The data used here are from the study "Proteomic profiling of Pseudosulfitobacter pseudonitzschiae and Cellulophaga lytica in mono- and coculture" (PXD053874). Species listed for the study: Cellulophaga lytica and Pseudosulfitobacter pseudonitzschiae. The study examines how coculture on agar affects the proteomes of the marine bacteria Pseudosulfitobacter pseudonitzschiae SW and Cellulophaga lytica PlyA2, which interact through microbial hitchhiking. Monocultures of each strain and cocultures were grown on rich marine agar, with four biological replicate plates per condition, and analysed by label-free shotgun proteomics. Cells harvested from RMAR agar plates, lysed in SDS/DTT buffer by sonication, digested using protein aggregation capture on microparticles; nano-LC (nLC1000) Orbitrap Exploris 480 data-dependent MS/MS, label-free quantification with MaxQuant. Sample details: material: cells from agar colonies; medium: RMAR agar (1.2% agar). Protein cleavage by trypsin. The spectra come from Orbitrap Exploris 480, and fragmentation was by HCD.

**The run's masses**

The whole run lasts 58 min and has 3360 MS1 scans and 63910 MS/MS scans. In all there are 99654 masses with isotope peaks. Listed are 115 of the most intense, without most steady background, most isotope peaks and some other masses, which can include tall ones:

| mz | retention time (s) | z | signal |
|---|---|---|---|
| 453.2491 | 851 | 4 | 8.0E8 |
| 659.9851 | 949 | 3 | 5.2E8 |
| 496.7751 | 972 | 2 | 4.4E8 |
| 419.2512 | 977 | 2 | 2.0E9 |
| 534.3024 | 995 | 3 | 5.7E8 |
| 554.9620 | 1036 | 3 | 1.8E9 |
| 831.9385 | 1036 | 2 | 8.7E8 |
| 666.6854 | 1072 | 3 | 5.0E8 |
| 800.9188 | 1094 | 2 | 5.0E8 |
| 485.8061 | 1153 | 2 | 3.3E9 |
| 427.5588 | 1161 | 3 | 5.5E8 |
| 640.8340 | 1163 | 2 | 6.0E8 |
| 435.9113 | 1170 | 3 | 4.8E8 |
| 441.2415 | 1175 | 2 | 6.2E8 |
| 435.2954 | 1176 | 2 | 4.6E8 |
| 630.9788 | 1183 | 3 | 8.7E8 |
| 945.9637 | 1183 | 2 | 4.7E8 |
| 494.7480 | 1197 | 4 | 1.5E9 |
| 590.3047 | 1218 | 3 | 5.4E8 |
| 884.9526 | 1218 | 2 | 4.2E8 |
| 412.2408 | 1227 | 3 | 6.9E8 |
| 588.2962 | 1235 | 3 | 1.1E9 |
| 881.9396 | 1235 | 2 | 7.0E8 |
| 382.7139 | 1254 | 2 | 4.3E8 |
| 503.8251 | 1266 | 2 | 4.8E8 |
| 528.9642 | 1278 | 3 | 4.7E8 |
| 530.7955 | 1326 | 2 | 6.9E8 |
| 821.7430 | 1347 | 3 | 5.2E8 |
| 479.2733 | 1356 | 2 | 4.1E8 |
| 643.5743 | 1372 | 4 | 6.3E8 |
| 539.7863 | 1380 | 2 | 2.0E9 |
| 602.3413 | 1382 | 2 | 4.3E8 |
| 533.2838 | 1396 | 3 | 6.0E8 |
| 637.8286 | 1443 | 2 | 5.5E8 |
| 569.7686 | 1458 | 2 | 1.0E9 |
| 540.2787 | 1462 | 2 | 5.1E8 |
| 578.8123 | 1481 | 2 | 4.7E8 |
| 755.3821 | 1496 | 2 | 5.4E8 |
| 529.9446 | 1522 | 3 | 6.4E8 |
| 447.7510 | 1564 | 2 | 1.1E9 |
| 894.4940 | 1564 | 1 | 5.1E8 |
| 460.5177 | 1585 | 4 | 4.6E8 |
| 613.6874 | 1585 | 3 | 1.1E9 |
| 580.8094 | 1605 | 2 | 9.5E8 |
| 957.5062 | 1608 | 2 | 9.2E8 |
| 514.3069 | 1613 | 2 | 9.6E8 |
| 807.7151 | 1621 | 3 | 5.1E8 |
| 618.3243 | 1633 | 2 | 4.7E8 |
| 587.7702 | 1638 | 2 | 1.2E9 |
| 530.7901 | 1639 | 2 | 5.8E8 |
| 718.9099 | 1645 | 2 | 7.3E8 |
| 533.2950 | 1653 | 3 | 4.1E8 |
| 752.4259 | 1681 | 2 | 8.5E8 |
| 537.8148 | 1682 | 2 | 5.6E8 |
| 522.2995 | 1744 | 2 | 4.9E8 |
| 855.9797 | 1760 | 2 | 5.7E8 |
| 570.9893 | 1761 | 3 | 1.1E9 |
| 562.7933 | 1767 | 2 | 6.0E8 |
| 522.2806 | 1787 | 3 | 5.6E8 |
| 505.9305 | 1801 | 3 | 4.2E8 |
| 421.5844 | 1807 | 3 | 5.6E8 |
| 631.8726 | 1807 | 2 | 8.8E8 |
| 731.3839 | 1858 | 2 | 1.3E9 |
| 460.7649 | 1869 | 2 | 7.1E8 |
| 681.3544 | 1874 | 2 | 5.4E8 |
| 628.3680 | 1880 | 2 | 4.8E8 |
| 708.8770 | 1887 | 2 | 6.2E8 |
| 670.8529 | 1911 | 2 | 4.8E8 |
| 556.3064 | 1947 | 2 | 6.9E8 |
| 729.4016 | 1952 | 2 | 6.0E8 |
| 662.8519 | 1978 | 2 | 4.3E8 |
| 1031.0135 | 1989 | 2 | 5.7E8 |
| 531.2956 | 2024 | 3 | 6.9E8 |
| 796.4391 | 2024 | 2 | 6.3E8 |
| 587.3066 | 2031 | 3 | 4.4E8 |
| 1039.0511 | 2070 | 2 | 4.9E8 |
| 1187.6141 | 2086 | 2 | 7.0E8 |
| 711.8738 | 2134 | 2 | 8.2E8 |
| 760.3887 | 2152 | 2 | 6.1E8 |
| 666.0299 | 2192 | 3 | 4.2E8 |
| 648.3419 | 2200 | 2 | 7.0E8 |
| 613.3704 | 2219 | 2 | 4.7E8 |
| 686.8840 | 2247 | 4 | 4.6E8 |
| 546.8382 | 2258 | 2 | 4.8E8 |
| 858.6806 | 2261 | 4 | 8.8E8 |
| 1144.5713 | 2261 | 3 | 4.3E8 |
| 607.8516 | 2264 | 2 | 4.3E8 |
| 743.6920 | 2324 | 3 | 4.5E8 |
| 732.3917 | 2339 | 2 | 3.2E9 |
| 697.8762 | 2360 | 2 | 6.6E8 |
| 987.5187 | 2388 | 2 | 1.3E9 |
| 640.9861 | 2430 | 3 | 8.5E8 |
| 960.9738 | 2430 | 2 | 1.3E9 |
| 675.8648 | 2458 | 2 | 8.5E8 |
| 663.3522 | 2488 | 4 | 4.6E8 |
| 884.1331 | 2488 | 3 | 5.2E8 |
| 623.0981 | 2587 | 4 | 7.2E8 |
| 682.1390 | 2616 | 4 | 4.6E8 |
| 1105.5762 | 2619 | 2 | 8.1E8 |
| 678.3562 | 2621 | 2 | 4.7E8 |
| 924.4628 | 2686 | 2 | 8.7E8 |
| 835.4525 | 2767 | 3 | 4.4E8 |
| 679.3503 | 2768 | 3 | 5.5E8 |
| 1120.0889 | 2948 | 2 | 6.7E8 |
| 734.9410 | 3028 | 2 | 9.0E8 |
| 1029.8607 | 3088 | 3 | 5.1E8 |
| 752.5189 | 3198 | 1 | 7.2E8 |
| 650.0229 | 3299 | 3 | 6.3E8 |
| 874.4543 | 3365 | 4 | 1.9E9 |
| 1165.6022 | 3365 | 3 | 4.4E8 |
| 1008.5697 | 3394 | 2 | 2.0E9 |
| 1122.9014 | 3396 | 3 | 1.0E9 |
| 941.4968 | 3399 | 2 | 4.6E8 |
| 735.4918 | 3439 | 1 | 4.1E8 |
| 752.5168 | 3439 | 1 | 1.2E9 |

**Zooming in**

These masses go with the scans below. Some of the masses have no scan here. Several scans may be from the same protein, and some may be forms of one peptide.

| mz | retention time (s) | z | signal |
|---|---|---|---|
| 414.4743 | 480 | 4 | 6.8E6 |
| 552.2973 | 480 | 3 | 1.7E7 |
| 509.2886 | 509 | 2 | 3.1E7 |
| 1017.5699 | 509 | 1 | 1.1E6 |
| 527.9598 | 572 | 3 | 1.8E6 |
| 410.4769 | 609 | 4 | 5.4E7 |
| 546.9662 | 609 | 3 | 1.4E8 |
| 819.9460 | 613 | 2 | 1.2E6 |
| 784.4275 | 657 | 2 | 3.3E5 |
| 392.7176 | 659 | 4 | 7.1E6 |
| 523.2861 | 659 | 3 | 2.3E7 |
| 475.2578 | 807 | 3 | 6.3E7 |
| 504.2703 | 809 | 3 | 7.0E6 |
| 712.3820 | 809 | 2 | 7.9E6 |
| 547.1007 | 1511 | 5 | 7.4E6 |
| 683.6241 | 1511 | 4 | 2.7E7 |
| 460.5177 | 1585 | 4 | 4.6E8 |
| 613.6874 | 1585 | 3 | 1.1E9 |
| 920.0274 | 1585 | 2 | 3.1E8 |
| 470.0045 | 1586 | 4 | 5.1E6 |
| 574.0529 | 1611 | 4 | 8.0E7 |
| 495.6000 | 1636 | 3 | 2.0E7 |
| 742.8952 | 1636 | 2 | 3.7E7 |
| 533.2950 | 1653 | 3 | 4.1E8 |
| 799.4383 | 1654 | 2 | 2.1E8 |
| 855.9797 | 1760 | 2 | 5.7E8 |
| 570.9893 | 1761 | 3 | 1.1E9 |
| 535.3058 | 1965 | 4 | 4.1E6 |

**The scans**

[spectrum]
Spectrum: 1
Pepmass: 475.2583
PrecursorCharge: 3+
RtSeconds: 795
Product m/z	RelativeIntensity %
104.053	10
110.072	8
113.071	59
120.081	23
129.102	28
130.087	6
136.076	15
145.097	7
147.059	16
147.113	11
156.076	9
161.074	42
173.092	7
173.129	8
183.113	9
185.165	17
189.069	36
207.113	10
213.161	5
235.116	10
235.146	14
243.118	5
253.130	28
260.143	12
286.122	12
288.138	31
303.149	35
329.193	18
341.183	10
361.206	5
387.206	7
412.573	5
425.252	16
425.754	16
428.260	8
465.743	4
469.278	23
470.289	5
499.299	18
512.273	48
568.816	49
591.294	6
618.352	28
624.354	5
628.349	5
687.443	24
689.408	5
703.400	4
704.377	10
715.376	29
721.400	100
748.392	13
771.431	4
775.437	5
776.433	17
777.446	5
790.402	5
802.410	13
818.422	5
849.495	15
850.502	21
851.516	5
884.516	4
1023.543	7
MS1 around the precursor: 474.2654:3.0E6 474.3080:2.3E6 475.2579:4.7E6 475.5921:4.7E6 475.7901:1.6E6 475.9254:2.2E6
Peak assignments:
156.076	y1 +H
253.130	y2 +P
624.354	y6
721.400	y7 +P
361.206	y7^2
849.495	y8 +K
425.252	y8^2
1023.543	y9 +C[+71.0371]
512.273	y9^2
568.816	y10^2 +I
618.352	y11^2 +V
412.573	y11^3
189.069	b2 +GM
288.138	b3 +V
704.377	y7-17
161.074	a2
260.143	a3
185.165	internal VI-28
213.161	internal VI
303.149	internal C[+71.0371]K
341.183	internal PGSV
387.206	internal VIC[+71.0371]
469.278	internal PGSVK
104.053	immonium M
110.072	immonium H
425.754	y8^2 iso1
Hits: {"GMVIC[+71.0371]KPGSVKPH": "90%"}
Protein: Elongation factor Tu (tuf, F0RA37)

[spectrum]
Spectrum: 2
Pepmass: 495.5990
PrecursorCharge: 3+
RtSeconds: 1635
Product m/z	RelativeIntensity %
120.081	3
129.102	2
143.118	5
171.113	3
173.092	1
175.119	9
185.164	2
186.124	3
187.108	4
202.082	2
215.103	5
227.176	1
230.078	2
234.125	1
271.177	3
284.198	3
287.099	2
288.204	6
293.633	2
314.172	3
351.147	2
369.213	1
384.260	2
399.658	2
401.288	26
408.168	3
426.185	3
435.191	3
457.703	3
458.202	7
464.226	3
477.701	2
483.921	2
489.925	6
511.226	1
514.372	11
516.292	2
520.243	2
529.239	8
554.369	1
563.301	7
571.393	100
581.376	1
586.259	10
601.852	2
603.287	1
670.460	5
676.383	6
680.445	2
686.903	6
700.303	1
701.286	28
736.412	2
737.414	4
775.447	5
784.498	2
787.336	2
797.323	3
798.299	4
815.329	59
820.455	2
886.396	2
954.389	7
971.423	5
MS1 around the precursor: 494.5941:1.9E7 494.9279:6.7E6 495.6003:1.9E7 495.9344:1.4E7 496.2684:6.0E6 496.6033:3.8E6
Peak assignments:
175.119	y1 +R
288.204	y2 +L
401.288	y3 +L
514.372	y4 +I
571.393	y5 +G
670.460	y6 +V
784.498	y7 +N
458.202	b4
529.239	b5 +A
586.259	b6 +G
293.633	b6^2
701.286	b7 +D
351.147	b7^2
815.329	b8 +N
408.168	b8^2
457.703	b9^2 +V
971.423	b10 +G
271.177	y2-17
384.260	y3-17
554.369	y5-17
676.383	y13-18^2
511.226	b5-18
797.323	b8-18
798.299	b8-17
399.658	b8-17^2
954.389	b10-17
477.701	b10-17^2
787.336	a8
489.925	precursor-17^3
143.118	internal GI-28
171.113	internal GI
202.082	internal DN-28
227.176	internal IL
230.078	internal DN
284.198	internal GIL
287.099	internal GDN
Hits: {"DRGEAGDNVGILLR": "99%"}
Protein: Elongation factor Tu (tuf, F0RA37)

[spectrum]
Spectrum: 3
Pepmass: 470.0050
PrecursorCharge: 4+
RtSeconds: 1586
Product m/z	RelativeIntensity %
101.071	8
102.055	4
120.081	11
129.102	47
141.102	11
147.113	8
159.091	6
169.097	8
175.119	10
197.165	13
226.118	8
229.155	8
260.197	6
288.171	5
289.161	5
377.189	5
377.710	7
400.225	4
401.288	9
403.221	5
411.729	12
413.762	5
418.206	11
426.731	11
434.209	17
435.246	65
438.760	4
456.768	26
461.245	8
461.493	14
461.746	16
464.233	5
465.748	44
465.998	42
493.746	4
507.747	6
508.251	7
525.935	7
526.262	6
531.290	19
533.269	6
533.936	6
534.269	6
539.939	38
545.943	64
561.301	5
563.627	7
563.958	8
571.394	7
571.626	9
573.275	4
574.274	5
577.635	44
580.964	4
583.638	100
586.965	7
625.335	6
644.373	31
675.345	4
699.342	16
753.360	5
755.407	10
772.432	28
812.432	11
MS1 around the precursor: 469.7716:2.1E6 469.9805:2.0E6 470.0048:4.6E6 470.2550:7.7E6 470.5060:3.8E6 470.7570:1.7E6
Peak assignments:
175.119	y1 +R
401.288	y3 +LL
571.394	y5 +GI
533.269	y10^2
508.251	y14^3
545.943	y15^3 +L
583.638	y16^3 +I
753.360	y14-17^2
465.748	precursor-17^4
102.055	immonium E
465.998	precursor-17^4 iso1
Hits: {"KILDRGEAGDNVGILLR plus a calcium ion in place of two protons (+37.947 Da), site not determined": "35%"}
Protein: Elongation factor Tu (tuf, F0RA37), if the peptide is right

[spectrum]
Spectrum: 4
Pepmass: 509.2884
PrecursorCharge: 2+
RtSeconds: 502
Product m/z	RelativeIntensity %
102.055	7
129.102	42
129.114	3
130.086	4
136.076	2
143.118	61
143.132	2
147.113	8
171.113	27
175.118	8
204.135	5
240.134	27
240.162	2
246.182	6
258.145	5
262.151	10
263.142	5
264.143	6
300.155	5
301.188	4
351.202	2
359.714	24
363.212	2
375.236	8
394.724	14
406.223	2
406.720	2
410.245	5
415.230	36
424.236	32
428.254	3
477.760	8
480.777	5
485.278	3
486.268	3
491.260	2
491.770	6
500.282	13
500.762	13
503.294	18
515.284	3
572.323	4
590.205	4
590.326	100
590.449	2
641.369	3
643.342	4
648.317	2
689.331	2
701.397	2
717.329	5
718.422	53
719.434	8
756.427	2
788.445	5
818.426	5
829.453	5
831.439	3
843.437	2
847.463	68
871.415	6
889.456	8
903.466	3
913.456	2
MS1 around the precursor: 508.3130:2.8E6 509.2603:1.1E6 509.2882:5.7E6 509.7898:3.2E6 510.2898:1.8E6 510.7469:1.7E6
Peak assignments:
175.118	y1 +R
262.151	y2 +S
375.236	y3 +I
503.294	y4 +Q
590.326	y5 +S
718.422	y6 +K
359.714	y6^2
847.463	y7 +E
424.236	y7^2
480.777	y8^2 +I
171.113	b2 +GI
300.155	b3 +E
428.254	b4 +K
515.284	b5 +S
258.145	b5^2
643.342	b6 +Q
756.427	b7 +I
486.268	y4-17
701.397	y6-17
351.202	y6-17^2
829.453	y7-18
415.230	y7-18^2
410.245	b4-18
143.118	a2
500.282	precursor-18^2
102.055	immonium E
129.114	immonium R
Hits: {"GIEKSQISR": "99%"}
Protein: Elongation factor Tu (tuf, F0RA37)
Probable co-eluting peptide: NDFRPSPGK (2+), giving y1 147.113, y2 204.135, y3 301.188, y6 641.369, b6 717.329, y7 788.445, y8 903.466

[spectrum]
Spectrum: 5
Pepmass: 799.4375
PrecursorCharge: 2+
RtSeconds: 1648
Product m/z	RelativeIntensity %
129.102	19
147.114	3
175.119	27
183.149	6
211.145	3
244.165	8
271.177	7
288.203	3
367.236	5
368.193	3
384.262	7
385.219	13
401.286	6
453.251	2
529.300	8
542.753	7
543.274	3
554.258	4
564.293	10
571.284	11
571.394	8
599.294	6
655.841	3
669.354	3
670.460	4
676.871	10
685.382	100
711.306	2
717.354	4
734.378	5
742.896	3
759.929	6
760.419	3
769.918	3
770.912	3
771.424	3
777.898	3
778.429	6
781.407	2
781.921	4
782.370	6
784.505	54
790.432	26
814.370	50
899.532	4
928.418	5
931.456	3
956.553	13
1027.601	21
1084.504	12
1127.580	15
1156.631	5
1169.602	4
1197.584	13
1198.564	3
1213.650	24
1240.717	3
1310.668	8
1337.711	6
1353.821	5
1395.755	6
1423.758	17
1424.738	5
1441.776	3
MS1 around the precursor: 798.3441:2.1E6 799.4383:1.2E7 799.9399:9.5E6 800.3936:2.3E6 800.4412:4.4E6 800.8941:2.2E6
Relative to scan 2, the neutral mass is about 113.09 Da heavier. Recurring here: scan 2's y1, y2, y3, y5, y6 and y7. Moved by the same mass: that scan's b4 to 571.284 (b5 here), b7 to 814.370 (b8 here), b8 to 928.418 (b9 here), b10 to 1084.504 (b11 here).
Peak assignments:
175.119	y1 +R
288.203	y2 +L
401.286	y3 +L
571.394	y5 +GI
670.460	y6 +V
784.505	y7 +N
899.532	y8 +D
956.553	y9 +G
1027.601	y10 +A
1156.631	y11 +E
1213.650	y12 +G
685.382	y13^2 +R
742.896	y14^2 +D
385.219	b3 +LDR
571.284	b5 +GE
814.370	b8 +AGD
928.418	b9 +N
1084.504	b11 +VG
542.753	b11^2
1197.584	b12 +I
599.294	b12^2
1310.668	b13 +L
655.841	b13^2
1423.758	b14 +L
271.177	y2-17
384.262	y3-17
676.871	y13-17^2
734.378	y14-17^2
368.193	b3-17
554.258	b5-17
1395.755	a14
790.432	precursor-18^2
Hits: {"LDRGEAGDNVGILLR": "99%"}
Protein: Elongation factor Tu (tuf, F0RA37)

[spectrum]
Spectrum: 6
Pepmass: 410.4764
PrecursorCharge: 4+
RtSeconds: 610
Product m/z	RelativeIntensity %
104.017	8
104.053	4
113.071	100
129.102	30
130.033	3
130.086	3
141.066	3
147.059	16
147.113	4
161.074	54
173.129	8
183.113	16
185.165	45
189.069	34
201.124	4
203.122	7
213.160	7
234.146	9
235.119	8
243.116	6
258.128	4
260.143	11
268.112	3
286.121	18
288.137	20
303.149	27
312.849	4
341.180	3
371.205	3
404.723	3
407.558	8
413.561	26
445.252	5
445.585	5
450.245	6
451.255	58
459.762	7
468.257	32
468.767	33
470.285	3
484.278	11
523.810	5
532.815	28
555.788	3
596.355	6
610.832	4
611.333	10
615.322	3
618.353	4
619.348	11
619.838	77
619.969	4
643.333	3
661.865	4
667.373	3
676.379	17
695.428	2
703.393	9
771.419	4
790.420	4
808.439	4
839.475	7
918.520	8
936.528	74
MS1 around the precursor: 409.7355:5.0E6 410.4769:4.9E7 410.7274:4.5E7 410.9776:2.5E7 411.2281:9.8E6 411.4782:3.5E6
Compared with scan 1, the neutral mass is about 215.12 Da heavier. The peaks in common include that scan's b2 and b3. Shifted by that mass, divided by the ion's charge: that scan's y1 to 371.205 (y3 here), y2 to 468.257 (y4 here), y6 to 839.475 (y8 here), y7 to 936.528 (y9 here), y7^2 to 468.767 (y9^2 here).
Peak assignments:
147.113	y1 +K
234.146	y2 +S
371.205	y3 +H
468.257	y4 +P
596.355	y5 +K
839.475	y8 +GSV
936.528	y9 +P
468.767	y9^2
312.849	y9^3
532.815	y10^2 +K
619.838	y11^2 +C[+71.0371]
413.561	y11^3
676.379	y12^2 +I
451.255	y12^3
484.278	y13^3 +V
189.069	b2 +GM
288.137	b3 +V
129.102	y1-18
130.086	y1-17
450.245	y4-18
918.520	y9-18
459.762	y9-18^2
523.810	y10-18^2
610.832	y11-18^2
667.373	y12-18^2
161.074	a2
260.143	a3
185.165	internal VI-28
213.160	internal VI
235.119	internal PH
303.149	internal C[+71.0371]K
341.180	internal PGSV
104.053	immonium M
Hits: {"GMVIC[+71.0371]KPGSVKPHSK": "90%"}
Protein: Elongation factor Tu (tuf, F0RA37)

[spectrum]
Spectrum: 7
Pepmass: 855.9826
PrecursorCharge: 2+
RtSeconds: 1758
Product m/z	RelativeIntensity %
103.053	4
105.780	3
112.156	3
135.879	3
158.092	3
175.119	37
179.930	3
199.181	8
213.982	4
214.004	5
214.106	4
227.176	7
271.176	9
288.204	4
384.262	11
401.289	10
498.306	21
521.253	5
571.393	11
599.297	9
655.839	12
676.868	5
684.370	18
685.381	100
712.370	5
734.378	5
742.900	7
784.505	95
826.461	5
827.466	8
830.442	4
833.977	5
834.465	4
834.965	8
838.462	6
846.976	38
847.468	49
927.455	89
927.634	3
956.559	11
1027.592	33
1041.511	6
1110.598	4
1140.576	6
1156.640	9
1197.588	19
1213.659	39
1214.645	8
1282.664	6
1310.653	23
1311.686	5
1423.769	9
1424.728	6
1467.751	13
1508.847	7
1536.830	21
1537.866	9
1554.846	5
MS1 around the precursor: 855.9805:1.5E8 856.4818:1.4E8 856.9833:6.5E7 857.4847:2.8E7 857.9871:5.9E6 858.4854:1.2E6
Relative to scan 5, this peptide measures about 113.09 Da heavier. The peaks in common include that scan's y5, y7, y9, y10, y11, y12, y13^2 and y14^2. Shifted by that mass: that scan's b3 to 498.306 (b4 here), b5 to 684.370 (b6 here), b8 to 927.455 (b9 here), b9 to 1041.511 (b10 here), b11 to 1197.588 (b12 here).
Peak assignments:
175.119	y1 +R
288.204	y2 +L
401.289	y3 +L
571.393	y5 +GI
784.505	y7 +NV
956.559	y9 +GD
1027.592	y10 +A
1156.640	y11 +E
1213.659	y12 +G
685.381	y13^2 +R
742.900	y14^2 +D
227.176	b2 +IL
498.306	b4 +DR
684.370	b6 +GE
927.455	b9 +AGD
1041.511	b10 +N
521.253	b10^2
1140.576	b11 +V
1197.588	b12 +G
599.297	b12^2
655.839	b13^2 +I
1423.769	b14 +L
1536.830	b15 +L
158.092	y1-17
271.176	y2-17
384.262	y3-17
676.868	y13-17^2
1467.751	y14-17
734.378	y14-17^2
199.181	a2
1508.847	a15
846.976	precursor-18^2
847.468	precursor-17^2
Hits: {"ILDRGEAGDNVGILLR": "99%"}
Protein: Elongation factor Tu (tuf, F0RA37)

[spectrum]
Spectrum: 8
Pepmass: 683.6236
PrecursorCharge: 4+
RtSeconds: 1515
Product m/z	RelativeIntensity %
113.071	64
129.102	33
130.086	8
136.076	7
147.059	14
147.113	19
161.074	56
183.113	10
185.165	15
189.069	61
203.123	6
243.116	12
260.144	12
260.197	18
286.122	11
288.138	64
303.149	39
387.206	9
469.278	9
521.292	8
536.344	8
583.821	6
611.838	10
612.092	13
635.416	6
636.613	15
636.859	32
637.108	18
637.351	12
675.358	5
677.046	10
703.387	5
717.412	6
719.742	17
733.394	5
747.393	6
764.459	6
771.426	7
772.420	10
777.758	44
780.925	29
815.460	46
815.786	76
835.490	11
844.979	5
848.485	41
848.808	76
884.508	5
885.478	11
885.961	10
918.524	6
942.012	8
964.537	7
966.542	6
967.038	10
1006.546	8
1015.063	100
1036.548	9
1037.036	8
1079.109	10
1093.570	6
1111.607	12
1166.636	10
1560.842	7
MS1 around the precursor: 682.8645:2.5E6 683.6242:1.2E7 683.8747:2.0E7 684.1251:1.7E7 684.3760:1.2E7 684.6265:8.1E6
Compared with scan 6, this peptide measures about 1092.59 Da heavier. Recurring here: scan 6's b2, b3 and y1. Shifted by that mass, divided by the ion's charge: scan 6's y4 to 1560.842 (y13 here), y9^2 to 1015.063 (y18^2 here), y9^3 to 677.046 (y18^3 here), y10^2 to 1079.109 (y19^2 here), y11^3 to 777.758 (y20^3 here).
Peak assignments:
147.113	y1 +K
260.197	y2 +L
536.344	y4 +YI
635.416	y5 +V
764.459	y6 +E
835.490	y7 +A
964.537	y8 +E
1111.607	y9 +F
1560.842	y13
780.925	y13^2
844.979	y14^2 +K
966.542	y17^2 +GSV
1015.063	y18^2 +P
677.046	y18^3
1079.109	y19^2 +K
719.742	y19^3
777.758	y20^3 +C[+71.0371]
815.460	y21^3 +I
848.485	y22^3 +V
636.613	y22^4
189.069	b2 +GM
288.138	b3 +V
703.387	b13^2
129.102	y1-18
130.086	y1-17
611.838	y10-17^2
772.420	y13-17^2
1006.546	y18-17^2
161.074	a2
260.144	a3
303.149	internal C[+71.0371]K
387.206	internal VIC[+71.0371]
469.278	internal PGSVK
136.076	immonium Y
636.859	y22^4 iso1
637.108	y22^4 iso2
967.038	y17^2 iso1
Hits: {"GMVIC[+71.0371]KPGSVKPHSKFEAEVYILK": "90%"}
Protein: Elongation factor Tu (tuf, F0RA37)

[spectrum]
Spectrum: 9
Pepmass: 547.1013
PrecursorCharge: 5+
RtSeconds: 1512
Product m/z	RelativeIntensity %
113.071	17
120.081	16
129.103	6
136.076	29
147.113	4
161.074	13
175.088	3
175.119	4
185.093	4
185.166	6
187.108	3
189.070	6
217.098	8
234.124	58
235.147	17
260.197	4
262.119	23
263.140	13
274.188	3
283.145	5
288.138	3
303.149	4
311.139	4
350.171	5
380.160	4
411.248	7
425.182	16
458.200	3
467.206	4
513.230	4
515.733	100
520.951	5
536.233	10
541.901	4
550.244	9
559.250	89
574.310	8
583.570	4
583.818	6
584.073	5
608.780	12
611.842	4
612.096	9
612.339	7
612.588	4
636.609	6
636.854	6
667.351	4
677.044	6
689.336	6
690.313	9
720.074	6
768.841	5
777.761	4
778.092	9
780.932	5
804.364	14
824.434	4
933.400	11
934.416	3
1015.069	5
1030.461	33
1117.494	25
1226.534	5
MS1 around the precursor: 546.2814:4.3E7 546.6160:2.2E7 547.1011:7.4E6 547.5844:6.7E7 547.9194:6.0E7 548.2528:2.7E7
Same neutral mass as scan 8, at another charge and at about the same time. Recurring here: that scan's b2, b3, y1, y2, y13^2, y18^2, y18^3 and y20^3.
Peak assignments:
147.113	y1 +K
260.197	y2 +L
780.932	y13^2
520.951	y13^3
1015.069	y18^2
677.044	y18^3
777.761	y20^3 +C[+71.0371]K
189.070	b2 +GM
288.138	b3 +V
129.103	y1-18
611.842	y10-17^2
161.074	a2
120.081	immonium F
136.076	immonium Y
778.092	y20^3 iso1
Hits: {"GMVIC[+71.0371]KPGSVKPHSKFEAEVYILK": "90%"}
Protein: Elongation factor Tu (tuf, F0RA37)
Probable co-eluting peptide: NFYVSPEDDYHVR (3+), giving y1 175.119, b2 262.119, y2 274.188, y3 411.248, b3 425.182, y4 574.310, y5 689.336, y6 804.364, y8 1030.461, y9 1117.494

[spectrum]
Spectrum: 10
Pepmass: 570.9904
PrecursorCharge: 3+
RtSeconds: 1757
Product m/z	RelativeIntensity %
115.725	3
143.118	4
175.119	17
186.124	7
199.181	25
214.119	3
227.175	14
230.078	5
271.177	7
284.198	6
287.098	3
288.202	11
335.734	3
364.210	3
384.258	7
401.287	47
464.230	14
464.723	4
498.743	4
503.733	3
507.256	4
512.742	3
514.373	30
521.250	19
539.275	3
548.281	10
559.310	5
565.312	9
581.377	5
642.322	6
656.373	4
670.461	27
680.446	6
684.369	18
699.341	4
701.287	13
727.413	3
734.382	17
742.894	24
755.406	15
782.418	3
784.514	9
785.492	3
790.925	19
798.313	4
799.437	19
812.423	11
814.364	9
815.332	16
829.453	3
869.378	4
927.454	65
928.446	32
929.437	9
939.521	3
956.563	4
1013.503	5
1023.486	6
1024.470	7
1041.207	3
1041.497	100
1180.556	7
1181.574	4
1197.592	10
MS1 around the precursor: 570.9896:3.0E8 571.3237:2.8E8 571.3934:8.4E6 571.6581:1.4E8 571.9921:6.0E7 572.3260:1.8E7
Same neutral mass as scan 7, at another charge and at about the same time. Shared peaks include that scan's b10, b10^2, b12, y1, y2, y3, y9 and y14^2.
Peak assignments:
175.119	y1 +R
288.202	y2 +L
401.287	y3 +L
514.373	y4 +I
670.461	y6 +VG
335.734	y6^2
956.563	y9 +GDN
742.894	y14^2
799.437	y15^2 +L
227.175	b2 +IL
684.369	b6
755.406	b7 +A
812.423	b8 +G
927.454	b9 +D
464.230	b9^2
1041.497	b10 +N
521.250	b10^2
1197.592	b12 +VG
271.177	y2-17
384.258	y3-17
939.521	y9-17
734.382	y14-17^2
790.925	y15-17^2
1023.486	b10-18
1024.470	b10-17
512.742	b10-17^2
1180.556	b12-17
199.181	a2
656.373	a6
727.413	a7
1013.503	a10
565.312	precursor-17^3
186.124	internal NV-28
214.119	internal NV
230.078	internal DN
284.198	internal GIL
287.098	internal GDN
Hits: {"ILDRGEAGDNVGILLR": "99%"}
Protein: Elongation factor Tu (tuf, F0RA37)

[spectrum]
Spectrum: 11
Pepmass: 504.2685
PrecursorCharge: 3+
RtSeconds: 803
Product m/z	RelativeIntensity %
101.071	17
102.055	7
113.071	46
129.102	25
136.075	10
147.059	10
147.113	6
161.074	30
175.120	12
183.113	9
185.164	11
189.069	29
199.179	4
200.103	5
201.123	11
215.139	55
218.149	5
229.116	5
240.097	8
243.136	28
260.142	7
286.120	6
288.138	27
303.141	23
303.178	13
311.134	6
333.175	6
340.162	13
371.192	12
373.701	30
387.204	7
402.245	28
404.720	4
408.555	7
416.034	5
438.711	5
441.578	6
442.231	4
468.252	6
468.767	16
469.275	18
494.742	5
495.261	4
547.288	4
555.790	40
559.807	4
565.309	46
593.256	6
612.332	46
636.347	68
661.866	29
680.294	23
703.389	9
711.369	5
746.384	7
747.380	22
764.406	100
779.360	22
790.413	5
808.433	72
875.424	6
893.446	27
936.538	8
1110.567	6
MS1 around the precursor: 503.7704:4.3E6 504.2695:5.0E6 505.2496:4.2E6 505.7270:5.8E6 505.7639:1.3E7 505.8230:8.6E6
Against scan 1, the neutral mass is about 87.03 Da heavier. Shared peaks include scan 1's b2 and b3. Shifted by that mass, divided by the ion's charge: that scan's y2 to 340.162 (y3 here), y7 to 808.433 (y8 here), y7^2 to 404.720 (y8^2 here), y8 to 936.538 (y9 here), y8^2 to 468.767 (y9^2 here).
Peak assignments:
340.162	y3 +PHS
468.252	y4 +K
808.433	y8
404.720	y8^2
936.538	y9 +K
468.767	y9^2
1110.567	y10 +C[+71.0371]
555.790	y10^2
612.332	y11^2 +I
408.555	y11^3
661.866	y12^2 +V
441.578	y12^3
189.069	b2 +GM
288.138	b3 +V
636.347	y6-18
790.413	y8-18
161.074	a2
260.142	a3
387.204	internal VIC[+71.0371]
469.275	internal PGSVK
Hits: {"GMVIC[+71.0371]KPGSVKPHS": "90%"}
Protein: Elongation factor Tu (tuf, F0RA37)

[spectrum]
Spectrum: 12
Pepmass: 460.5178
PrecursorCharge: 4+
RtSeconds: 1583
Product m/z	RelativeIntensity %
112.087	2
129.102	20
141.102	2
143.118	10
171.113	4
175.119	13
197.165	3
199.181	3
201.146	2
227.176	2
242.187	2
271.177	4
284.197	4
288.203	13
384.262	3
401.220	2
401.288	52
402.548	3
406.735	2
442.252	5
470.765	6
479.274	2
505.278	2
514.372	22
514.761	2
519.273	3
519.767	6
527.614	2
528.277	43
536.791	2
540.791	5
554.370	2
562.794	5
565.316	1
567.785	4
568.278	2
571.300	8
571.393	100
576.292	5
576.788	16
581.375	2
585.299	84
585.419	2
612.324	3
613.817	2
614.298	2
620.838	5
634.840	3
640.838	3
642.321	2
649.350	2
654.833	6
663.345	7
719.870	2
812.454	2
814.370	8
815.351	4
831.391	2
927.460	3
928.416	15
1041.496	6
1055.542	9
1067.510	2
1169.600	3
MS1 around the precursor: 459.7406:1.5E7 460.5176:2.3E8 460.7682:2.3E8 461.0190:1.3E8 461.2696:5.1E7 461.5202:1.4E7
Against scan 7, this peptide measures about 128.09 Da heavier. Shared peaks include scan 7's y1, y2, y3 and y5. Shifted by that mass, divided by the ion's charge: that scan's b9 to 1055.542 (b10 here), b10 to 1169.600 (b11 here), b10^2 to 585.299 (b11^2 here), b12^2 to 663.345 (b13^2 here).
Peak assignments:
175.119	y1 +R
288.203	y2 +L
401.288	y3 +L
201.146	y3^2
514.372	y4 +I
571.393	y5 +G
242.187	b2 +KI
406.735	b7^2
442.252	b8^2 +A
470.765	b9^2 +G
1055.542	b10 +D
528.277	b10^2
1169.600	b11 +N
585.299	b11^2
634.840	b12^2 +V
663.345	b13^2 +G
271.177	y2-17
384.262	y3-17
554.370	y5-17
519.273	b10-18^2
519.767	b10-17^2
576.292	b11-18^2
576.788	b11-17^2
654.833	b13-17^2
143.118	internal GI-28
171.113	internal GI
199.181	internal IL-28
227.176	internal IL
284.197	internal GIL
112.087	immonium R-17
Hits: {"KILDRGEAGDNVGILLR": "99%"}
Protein: Elongation factor Tu (tuf, F0RA37)

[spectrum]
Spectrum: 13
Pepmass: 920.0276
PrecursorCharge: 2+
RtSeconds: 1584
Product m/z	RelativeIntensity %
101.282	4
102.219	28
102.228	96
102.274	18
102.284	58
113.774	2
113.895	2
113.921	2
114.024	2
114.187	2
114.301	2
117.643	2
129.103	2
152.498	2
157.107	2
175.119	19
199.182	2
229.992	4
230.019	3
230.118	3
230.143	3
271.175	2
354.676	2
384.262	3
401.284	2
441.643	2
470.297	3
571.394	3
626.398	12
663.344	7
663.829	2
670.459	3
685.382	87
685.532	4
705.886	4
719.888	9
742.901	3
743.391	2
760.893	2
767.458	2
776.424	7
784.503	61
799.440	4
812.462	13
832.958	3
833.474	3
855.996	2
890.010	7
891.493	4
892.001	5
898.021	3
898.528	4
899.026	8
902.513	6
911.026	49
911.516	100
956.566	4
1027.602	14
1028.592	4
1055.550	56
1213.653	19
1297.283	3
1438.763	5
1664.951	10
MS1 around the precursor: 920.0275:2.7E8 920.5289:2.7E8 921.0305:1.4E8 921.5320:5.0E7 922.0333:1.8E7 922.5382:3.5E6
Same neutral mass as scan 12, in a different charge state and at about the same time. Recurring here: scan 12's b10, b13^2, y1, y3 and y5.
Peak assignments:
175.119	y1 +R
401.284	y3 +LL
571.394	y5 +GI
670.459	y6 +V
784.503	y7 +N
956.566	y9 +GD
1027.602	y10 +A
1213.653	y12 +GE
685.382	y13^2 +R
742.901	y14^2 +D
799.440	y15^2 +L
470.297	b4
626.398	b5 +R
812.462	b7 +GE
1055.550	b10 +AGD
663.344	b13^2 +NVG
1438.763	b14 +I
719.888	b14^2
776.424	b15^2 +L
1664.951	b16 +L
832.958	b16^2
157.107	y1-18
271.175	y2-17
384.262	y3-17
911.026	precursor-18^2
911.516	precursor-17^2
Hits: {"KILDRGEAGDNVGILLR": "99%"}
Protein: Elongation factor Tu (tuf, F0RA37)

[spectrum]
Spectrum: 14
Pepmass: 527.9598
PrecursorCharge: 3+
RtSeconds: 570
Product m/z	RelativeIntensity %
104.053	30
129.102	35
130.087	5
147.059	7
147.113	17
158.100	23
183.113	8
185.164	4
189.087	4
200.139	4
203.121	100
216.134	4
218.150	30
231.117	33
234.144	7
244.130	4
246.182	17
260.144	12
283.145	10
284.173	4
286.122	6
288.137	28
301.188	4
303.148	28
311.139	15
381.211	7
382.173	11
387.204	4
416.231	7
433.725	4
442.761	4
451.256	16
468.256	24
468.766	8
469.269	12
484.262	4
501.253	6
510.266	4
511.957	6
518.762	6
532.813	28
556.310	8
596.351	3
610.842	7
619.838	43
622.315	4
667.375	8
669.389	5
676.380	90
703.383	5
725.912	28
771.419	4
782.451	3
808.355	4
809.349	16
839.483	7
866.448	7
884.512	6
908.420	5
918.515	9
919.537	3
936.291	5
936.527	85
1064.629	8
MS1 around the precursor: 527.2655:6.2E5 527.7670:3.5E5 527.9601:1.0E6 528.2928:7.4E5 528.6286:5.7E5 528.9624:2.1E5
Against scan 6, this peptide measures about 57.02 Da lighter. Recurring here: scan 6's y5, y8, y9, y9^2, y10^2, y11^2, y12^2 and y12^3. Shifted by that mass: that scan's b3 to 231.117 (b2 here).
Peak assignments:
147.113	y1 +K
234.144	y2 +S
468.256	y4 +PH
596.351	y5 +K
782.451	y7 +SV
839.483	y8 +G
936.527	y9 +P
468.766	y9^2
1064.629	y10 +K
532.813	y10^2
619.838	y11^2 +C[+71.0371]
676.380	y12^2 +I
451.256	y12^3
725.912	y13^2 +V
231.117	b2 +MV
129.102	y1-18
130.087	y1-17
216.134	y2-18
918.515	y9-18
667.375	y12-18^2
203.121	a2
244.130	internal GSV
260.144	internal IC[+71.0371]-28
288.137	internal IC[+71.0371]
303.148	internal C[+71.0371]K
387.204	internal VIC[+71.0371]
416.231	internal IC[+71.0371]K
104.053	immonium M
Hits: {"MVIC[+71.0371]KPGSVKPHSK": "90%"}
Protein: Elongation factor Tu (tuf, F0RA37)

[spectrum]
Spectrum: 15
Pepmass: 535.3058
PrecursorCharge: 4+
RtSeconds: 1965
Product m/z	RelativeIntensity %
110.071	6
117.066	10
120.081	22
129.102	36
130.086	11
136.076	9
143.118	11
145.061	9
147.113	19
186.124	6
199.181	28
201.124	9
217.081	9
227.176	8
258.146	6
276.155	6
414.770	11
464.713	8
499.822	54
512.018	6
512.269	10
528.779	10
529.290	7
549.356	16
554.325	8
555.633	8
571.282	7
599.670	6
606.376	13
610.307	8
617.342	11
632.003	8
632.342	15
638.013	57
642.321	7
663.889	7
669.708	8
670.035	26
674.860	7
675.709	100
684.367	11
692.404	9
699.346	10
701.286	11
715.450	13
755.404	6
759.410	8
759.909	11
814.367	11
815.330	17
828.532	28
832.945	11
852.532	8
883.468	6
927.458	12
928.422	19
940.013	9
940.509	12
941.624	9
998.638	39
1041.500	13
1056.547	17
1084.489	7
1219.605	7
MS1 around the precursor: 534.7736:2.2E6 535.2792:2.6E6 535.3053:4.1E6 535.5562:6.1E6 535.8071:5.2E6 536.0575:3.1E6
Relative to scan 7, this peptide measures about 427.24 Da heavier. The peaks in common include that scan's b2, b6, b9 and b10. Shifted by that mass: that scan's y2 to 715.450 (y6 here), y3 to 828.532 (y7 here), y5 to 998.638 (y9 here).
Peak assignments:
147.113	y1 +K
276.155	y2 +E
715.450	y6
828.532	y7 +L
414.770	y7^2
941.624	y8 +I
998.638	y9 +G
499.822	y9^2
549.356	y10^2 +V
606.376	y11^2 +N
663.889	y12^2 +D
692.404	y13^2 +G
599.670	y17^3
638.013	y18^3 +D
675.709	y19^3 +L
227.176	b2 +IL
684.367	b6
755.404	b7 +A
927.458	b9 +GD
1041.500	b10 +N
129.102	y1-18
130.086	y1-17
258.146	y2-18
759.909	b15-18^2
199.181	a2
Hits: {"ILDRGEAGDNVGILLRGIEK": "99%"}
Protein: Elongation factor Tu (tuf, F0RA37)

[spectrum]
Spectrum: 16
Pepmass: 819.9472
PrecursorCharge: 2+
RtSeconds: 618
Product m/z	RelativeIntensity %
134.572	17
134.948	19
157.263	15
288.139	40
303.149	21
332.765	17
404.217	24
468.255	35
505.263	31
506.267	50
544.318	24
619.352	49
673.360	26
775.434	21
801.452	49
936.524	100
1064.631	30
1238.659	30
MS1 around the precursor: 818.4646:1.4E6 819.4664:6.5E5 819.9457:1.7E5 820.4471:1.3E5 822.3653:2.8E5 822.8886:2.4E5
The same neutral mass as scan 6, in a different charge state and at about the same time. Shared peaks include scan 6's b3, y4 and y9.
Peak assignments:
468.255	y4
936.524	y9
1064.631	y10 +K
1238.659	y11 +C[+71.0371]
288.139	b3 +GMV
Hits: {"GMVIC[+71.0371]KPGSVKPHSK": "90%"}
Protein: Elongation factor Tu (tuf, F0RA37)

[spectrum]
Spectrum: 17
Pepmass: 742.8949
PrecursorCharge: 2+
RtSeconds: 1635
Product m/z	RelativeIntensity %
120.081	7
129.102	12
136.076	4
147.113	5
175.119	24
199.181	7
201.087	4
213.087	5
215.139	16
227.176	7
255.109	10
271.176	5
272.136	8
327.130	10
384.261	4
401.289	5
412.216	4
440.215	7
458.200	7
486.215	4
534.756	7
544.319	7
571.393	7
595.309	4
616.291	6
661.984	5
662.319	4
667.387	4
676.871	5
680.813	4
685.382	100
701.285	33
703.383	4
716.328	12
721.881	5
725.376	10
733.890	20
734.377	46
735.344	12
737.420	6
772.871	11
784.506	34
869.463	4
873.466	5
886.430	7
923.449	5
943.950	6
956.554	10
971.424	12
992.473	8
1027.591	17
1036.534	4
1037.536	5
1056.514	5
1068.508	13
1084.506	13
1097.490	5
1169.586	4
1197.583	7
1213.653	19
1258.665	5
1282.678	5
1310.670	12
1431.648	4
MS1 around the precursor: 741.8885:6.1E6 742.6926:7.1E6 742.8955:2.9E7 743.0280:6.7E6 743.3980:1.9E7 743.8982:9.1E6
The same neutral mass as scan 2, at another charge and at about the same time. Recurring here: scan 2's b4, b7, b10, y1, y3, y5 and y7.
Peak assignments:
175.119	y1 +R
401.289	y3 +LL
571.393	y5 +GI
784.506	y7 +NV
956.554	y9 +GD
1027.591	y10 +A
1213.653	y12 +GE
685.382	y13^2 +R
272.136	b2 +DR
458.200	b4 +GE
701.285	b7 +AGD
971.424	b10 +NVG
486.215	b10^2
1084.506	b11 +I
1197.583	b12 +L
1310.670	b13 +L
271.176	y2-17
384.261	y3-17
676.871	y13-17^2
255.109	b2-17
1056.514	a11
1169.586	a12
1282.678	a13
733.890	precursor-18^2
734.377	precursor-17^2
199.181	internal IL-28
201.087	internal EA
227.176	internal IL
Hits: {"DRGEAGDNVGILLR": "99%"}
Protein: Elongation factor Tu (tuf, F0RA37)

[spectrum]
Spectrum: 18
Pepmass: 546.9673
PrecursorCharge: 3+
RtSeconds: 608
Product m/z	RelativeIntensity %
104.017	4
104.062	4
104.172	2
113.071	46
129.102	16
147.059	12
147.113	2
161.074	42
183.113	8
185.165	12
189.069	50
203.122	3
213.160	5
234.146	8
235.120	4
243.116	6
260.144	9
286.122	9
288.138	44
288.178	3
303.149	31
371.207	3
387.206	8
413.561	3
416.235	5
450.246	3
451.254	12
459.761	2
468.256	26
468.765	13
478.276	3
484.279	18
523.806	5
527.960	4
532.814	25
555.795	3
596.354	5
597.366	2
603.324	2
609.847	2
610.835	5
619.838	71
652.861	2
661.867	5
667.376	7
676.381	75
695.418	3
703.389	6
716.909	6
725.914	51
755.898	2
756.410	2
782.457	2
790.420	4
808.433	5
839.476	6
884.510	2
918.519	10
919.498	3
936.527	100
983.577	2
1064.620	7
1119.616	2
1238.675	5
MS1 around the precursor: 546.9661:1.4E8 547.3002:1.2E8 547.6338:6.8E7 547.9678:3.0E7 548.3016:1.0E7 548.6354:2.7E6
The same neutral mass as scan 16, at another charge and at about the same time. Shared peaks include scan 16's b3, y4, y9, y10 and y11.
Peak assignments:
147.113	y1 +K
234.146	y2 +S
371.207	y3 +H
468.256	y4 +P
596.354	y5 +K
695.418	y6 +V
782.457	y7 +S
839.476	y8 +G
936.527	y9 +P
468.765	y9^2
1064.620	y10 +K
532.814	y10^2
1238.675	y11 +C[+71.0371]
619.838	y11^2
676.381	y12^2 +I
451.254	y12^3
725.914	y13^2 +V
484.279	y13^3
527.960	y14^3 +M
189.069	b2 +GM
288.138	b3 +V
129.102	y1-18
450.246	y4-18
918.519	y9-18
919.498	y9-17
459.761	y9-18^2
523.806	y10-18^2
610.835	y11-18^2
667.376	y12-18^2
716.909	y13-18^2
161.074	a2
260.144	a3
185.165	internal VI-28
213.160	internal VI
235.120	internal PH
303.149	internal C[+71.0371]K
387.206	internal VIC[+71.0371]
416.235	internal IC[+71.0371]K
Hits: {"GMVIC[+71.0371]KPGSVKPHSK": "90%"}
Protein: Elongation factor Tu (tuf, F0RA37)

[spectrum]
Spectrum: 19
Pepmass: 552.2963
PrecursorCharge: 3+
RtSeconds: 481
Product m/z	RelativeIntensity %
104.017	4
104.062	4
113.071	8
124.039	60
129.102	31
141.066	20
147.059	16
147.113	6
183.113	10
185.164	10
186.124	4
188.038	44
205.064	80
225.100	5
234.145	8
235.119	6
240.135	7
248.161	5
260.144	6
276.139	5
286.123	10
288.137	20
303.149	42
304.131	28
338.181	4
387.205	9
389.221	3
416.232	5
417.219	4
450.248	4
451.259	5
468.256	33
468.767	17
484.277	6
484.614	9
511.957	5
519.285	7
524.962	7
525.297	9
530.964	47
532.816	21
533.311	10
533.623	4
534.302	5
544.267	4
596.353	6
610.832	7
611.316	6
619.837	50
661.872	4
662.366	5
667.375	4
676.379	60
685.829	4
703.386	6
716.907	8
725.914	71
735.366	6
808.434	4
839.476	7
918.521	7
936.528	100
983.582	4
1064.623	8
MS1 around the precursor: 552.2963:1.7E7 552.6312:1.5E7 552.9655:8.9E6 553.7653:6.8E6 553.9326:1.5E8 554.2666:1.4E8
Compared with scan 18, the neutral mass is about 15.99 Da heavier. The peaks in common include scan 18's y9^2, y10, y10^2, y11^2, y12^2, y12^3, y13^2 and y13^3. Shifted by that mass: that scan's b3 to 304.131.
Peak assignments:
147.113	y1 +K
234.145	y2 +S
468.256	y4 +PH
596.353	y5 +K
839.476	y8 +GSV
936.528	y9 +P
468.767	y9^2
1064.623	y10 +K
532.816	y10^2
619.837	y11^2 +C[+71.0371]
676.379	y12^2 +I
451.259	y12^3
725.914	y13^2 +V
484.277	y13^3
205.064	b2 +GM[+15.9949]
304.131	b3 +V
417.219	b4 +I
129.102	y1-18
450.248	y4-18
918.521	y9-18
610.832	y11-18^2
667.375	y12-18^2
716.907	y13-18^2
141.066	b2-64
240.135	b3-64
286.123	b3-18
276.139	a3
389.221	a4
530.964	precursor-64^3
225.100	internal HS
235.119	internal PH
260.144	internal IC[+71.0371]-28
288.137	internal IC[+71.0371]
303.149	internal C[+71.0371]K
387.205	internal VIC[+71.0371]
416.232	internal IC[+71.0371]K
484.614	y13^3 iso1
Hits: {"GM[+15.9949]VIC[+71.0371]KPGSVKPHSK": "90%"}
Protein: Elongation factor Tu (tuf, F0RA37)

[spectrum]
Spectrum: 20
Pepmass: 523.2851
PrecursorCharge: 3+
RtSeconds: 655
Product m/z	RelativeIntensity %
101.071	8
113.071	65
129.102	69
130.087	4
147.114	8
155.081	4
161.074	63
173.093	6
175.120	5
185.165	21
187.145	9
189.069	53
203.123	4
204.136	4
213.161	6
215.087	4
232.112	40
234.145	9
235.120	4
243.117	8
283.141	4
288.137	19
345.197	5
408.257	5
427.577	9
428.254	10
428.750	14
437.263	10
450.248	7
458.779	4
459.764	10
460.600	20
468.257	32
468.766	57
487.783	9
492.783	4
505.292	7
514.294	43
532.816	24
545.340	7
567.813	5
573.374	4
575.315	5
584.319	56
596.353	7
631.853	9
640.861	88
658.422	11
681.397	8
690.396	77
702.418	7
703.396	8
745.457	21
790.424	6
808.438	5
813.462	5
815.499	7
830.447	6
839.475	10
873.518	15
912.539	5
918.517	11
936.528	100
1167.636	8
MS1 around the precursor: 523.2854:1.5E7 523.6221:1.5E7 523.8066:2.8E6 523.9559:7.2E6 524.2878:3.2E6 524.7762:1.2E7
Relative to scan 6, this peptide measures about 71.04 Da lighter. Shared peaks include that scan's y1, y2, y4, y5, y8, y9, y9^2 and y10^2. Moved by the same mass, divided by the ion's charge: that scan's y11^2 to 584.319, y12^2 to 640.861, y12^3 to 427.577, y13^3 to 460.600.
Peak assignments:
147.114	y1 +K
234.145	y2 +S
468.257	y4 +PH
596.353	y5 +K
839.475	y8 +GSV
936.528	y9 +P
468.766	y9^2
532.816	y10^2 +K
1167.636	y11 +C
584.319	y11^2
640.861	y12^2 +I
427.577	y12^3
690.396	y13^2 +V
460.600	y13^3
189.069	b2 +GM
288.137	b3 +V
129.102	y1-18
130.087	y1-17
450.248	y4-18
918.517	y9-18
459.764	y9-18^2
575.315	y11-18^2
631.853	y12-18^2
681.397	y13-18^2
161.074	a2
155.081	internal PG
185.165	internal VI-28
213.161	internal VI
232.112	internal CK
235.120	internal PH
345.197	internal ICK
Hits: {"GMVICKPGSVKPHSK": "90%"}
Protein: Elongation factor Tu (tuf, F0RA37)

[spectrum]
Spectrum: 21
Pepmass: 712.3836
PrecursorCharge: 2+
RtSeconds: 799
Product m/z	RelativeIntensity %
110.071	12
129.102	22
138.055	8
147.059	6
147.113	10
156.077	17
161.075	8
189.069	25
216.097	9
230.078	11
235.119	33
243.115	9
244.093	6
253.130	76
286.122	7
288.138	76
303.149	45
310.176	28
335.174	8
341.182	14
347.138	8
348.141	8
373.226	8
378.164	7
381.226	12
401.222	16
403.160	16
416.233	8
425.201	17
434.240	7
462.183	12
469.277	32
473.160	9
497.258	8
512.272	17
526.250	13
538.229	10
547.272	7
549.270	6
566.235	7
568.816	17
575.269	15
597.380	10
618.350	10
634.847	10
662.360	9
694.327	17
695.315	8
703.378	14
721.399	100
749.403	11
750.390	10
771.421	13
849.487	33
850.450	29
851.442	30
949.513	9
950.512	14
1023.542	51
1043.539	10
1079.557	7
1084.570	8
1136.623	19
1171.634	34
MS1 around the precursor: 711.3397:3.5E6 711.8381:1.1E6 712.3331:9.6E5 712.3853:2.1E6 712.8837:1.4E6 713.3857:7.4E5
The same neutral mass as scan 1, in a different charge state and at about the same time. Shared peaks include that scan's y1, y2, y7, y8, y9, y9^2, y10^2 and y11^2.
Peak assignments:
156.077	y1 +H
253.130	y2 +P
381.226	y3 +K
721.399	y7
849.487	y8 +K
1023.542	y9 +C[+71.0371]
512.272	y9^2
1136.623	y10 +I
568.816	y10^2
618.350	y11^2 +V
189.069	b2 +GM
288.138	b3 +V
401.222	b4 +I
575.269	b5 +C[+71.0371]
1043.539	b10
1171.634	b11 +K
634.847	b12^2 +P
235.119	y2-18
161.075	a2
373.226	a4
547.272	a5
703.378	precursor-18^2
303.149	internal C[+71.0371]K
341.182	internal PGSV
416.233	internal IC[+71.0371]K
469.277	internal PGSVK
110.071	immonium H
Hits: {"GMVIC[+71.0371]KPGSVKPH": "90%"}
Protein: Elongation factor Tu (tuf, F0RA37)

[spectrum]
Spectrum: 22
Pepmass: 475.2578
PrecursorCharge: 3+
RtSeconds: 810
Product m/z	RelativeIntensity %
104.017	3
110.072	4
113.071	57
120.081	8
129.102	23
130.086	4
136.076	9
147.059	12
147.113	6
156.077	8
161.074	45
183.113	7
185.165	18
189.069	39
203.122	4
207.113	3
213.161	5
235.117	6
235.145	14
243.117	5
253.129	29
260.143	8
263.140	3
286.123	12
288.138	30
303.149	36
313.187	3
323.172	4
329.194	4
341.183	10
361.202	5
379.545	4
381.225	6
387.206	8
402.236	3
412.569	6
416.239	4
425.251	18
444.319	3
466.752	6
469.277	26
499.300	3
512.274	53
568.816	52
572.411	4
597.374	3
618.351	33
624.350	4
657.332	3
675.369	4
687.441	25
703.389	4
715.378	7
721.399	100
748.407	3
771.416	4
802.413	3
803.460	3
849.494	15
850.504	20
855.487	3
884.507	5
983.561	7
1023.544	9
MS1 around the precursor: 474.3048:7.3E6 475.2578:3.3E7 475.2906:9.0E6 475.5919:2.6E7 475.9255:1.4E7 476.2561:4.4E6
The same neutral mass as scan 21, at another charge and at about the same time. Shared peaks include scan 21's y2, y3, y7, y8, y9, y9^2, y10^2 and y11^2.
Peak assignments:
156.077	y1 +H
253.129	y2 +P
381.225	y3 +K
624.350	y6 +GSV
721.399	y7 +P
361.202	y7^2
849.494	y8 +K
425.251	y8^2
1023.544	y9 +C[+71.0371]
512.274	y9^2
568.816	y10^2 +I
379.545	y10^3
618.351	y11^2 +V
412.569	y11^3
189.069	b2 +GM
288.138	b3 +V
235.117	y2-18
703.389	y7-18
161.074	a2
260.143	a3
185.165	internal VI-28
213.161	internal VI
303.149	internal C[+71.0371]K
341.183	internal PGSV
387.206	internal VIC[+71.0371]
469.277	internal PGSVK
110.072	immonium H
Hits: {"GMVIC[+71.0371]KPGSVKPH": "90%"}
Protein: Elongation factor Tu (tuf, F0RA37)

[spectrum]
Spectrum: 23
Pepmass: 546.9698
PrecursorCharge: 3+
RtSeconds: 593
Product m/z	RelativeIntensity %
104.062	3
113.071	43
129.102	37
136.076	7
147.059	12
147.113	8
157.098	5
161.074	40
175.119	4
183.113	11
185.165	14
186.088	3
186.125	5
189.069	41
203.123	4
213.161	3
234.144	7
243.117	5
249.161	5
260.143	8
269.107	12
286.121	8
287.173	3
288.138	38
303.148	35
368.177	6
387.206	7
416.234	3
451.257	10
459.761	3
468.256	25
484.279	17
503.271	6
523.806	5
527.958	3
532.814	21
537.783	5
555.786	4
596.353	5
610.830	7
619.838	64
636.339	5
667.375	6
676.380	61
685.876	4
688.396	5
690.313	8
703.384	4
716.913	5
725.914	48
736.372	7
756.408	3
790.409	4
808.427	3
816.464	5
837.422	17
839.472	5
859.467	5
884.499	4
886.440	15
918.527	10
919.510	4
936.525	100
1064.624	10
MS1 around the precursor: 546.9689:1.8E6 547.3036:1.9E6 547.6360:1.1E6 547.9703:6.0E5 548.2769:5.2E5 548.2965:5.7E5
The same precursor as scan 18 and at about the same time. Shared peaks include scan 18's y10, y10^2, y11^2, y12^2, y12^3, y13^2, y13^3 and y14^3.
Peak assignments:
147.113	y1 +K
234.144	y2 +S
468.256	y4 +PH
596.353	y5 +K
839.472	y8 +GSV
936.525	y9 +P
1064.624	y10 +K
532.814	y10^2
619.838	y11^2 +C[+71.0371]
676.380	y12^2 +I
451.257	y12^3
725.914	y13^2 +V
484.279	y13^3
527.958	y14^3 +M
189.069	b2 +GM
288.138	b3 +V
129.102	y1-18
459.761	y9-18^2
523.806	y10-18^2
610.830	y11-18^2
667.375	y12-18^2
716.913	y13-18^2
161.074	a2
260.143	a3
185.165	internal VI-28
213.161	internal VI
303.148	internal C[+71.0371]K
387.206	internal VIC[+71.0371]
416.234	internal IC[+71.0371]K
Hits: {"GMVIC[+71.0371]KPGSVKPHSK": "90%"}
Protein: Elongation factor Tu (tuf, F0RA37)

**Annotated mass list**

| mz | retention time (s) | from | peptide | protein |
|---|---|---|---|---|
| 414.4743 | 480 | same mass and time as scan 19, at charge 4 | GM[+15.9949]VIC[+71.0371]KPGSVKPHSK | tuf |
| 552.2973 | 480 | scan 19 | GM[+15.9949]VIC[+71.0371]KPGSVKPHSK | tuf |
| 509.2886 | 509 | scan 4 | GIEKSQISR | tuf |
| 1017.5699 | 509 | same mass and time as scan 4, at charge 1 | GIEKSQISR | tuf |
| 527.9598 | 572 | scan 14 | MVIC[+71.0371]KPGSVKPHSK | tuf |
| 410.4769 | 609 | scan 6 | GMVIC[+71.0371]KPGSVKPHSK | tuf |
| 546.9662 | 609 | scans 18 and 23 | GMVIC[+71.0371]KPGSVKPHSK | tuf |
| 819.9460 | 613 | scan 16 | GMVIC[+71.0371]KPGSVKPHSK | tuf |
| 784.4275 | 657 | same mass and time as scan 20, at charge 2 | GMVICKPGSVKPHSK | tuf |
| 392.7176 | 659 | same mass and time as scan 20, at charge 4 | GMVICKPGSVKPHSK | tuf |
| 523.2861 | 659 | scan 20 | GMVICKPGSVKPHSK | tuf |
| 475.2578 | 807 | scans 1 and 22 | GMVIC[+71.0371]KPGSVKPH | tuf |
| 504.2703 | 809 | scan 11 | GMVIC[+71.0371]KPGSVKPHS | tuf |
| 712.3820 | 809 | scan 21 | GMVIC[+71.0371]KPGSVKPH | tuf |
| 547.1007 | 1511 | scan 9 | GMVIC[+71.0371]KPGSVKPHSKFEAEVYILK | tuf |
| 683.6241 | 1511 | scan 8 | GMVIC[+71.0371]KPGSVKPHSKFEAEVYILK | tuf |
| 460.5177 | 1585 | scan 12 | KILDRGEAGDNVGILLR | tuf |
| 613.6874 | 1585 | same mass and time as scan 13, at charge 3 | KILDRGEAGDNVGILLR | tuf |
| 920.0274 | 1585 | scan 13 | KILDRGEAGDNVGILLR | tuf |
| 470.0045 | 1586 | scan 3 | KILDRGEAGDNVGILLR + a calcium ion in place of two protons (+37.947 Da) (site open) (only a guess) | tuf, if the peptide is right |
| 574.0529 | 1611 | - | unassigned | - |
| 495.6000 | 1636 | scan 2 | DRGEAGDNVGILLR | tuf |
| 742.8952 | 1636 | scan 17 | DRGEAGDNVGILLR | tuf |
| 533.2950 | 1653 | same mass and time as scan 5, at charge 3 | LDRGEAGDNVGILLR | tuf |
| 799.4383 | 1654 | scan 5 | LDRGEAGDNVGILLR | tuf |
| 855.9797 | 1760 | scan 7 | ILDRGEAGDNVGILLR | tuf |
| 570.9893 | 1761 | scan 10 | ILDRGEAGDNVGILLR | tuf |
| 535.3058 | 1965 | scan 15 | ILDRGEAGDNVGILLRGIEK | tuf |

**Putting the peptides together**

- Scans 1, 2, 4, 5, 6, 7, 8, 9, 10, 11, 12, 13, 14, 15, 16, 17, 18, 19, 20, 21, 22 and 23: 11 peptides of Elongation factor Tu (tuf, F0RA37). These scans cover residues 265-314 of its 395 residues. Scan 3 may belong here too.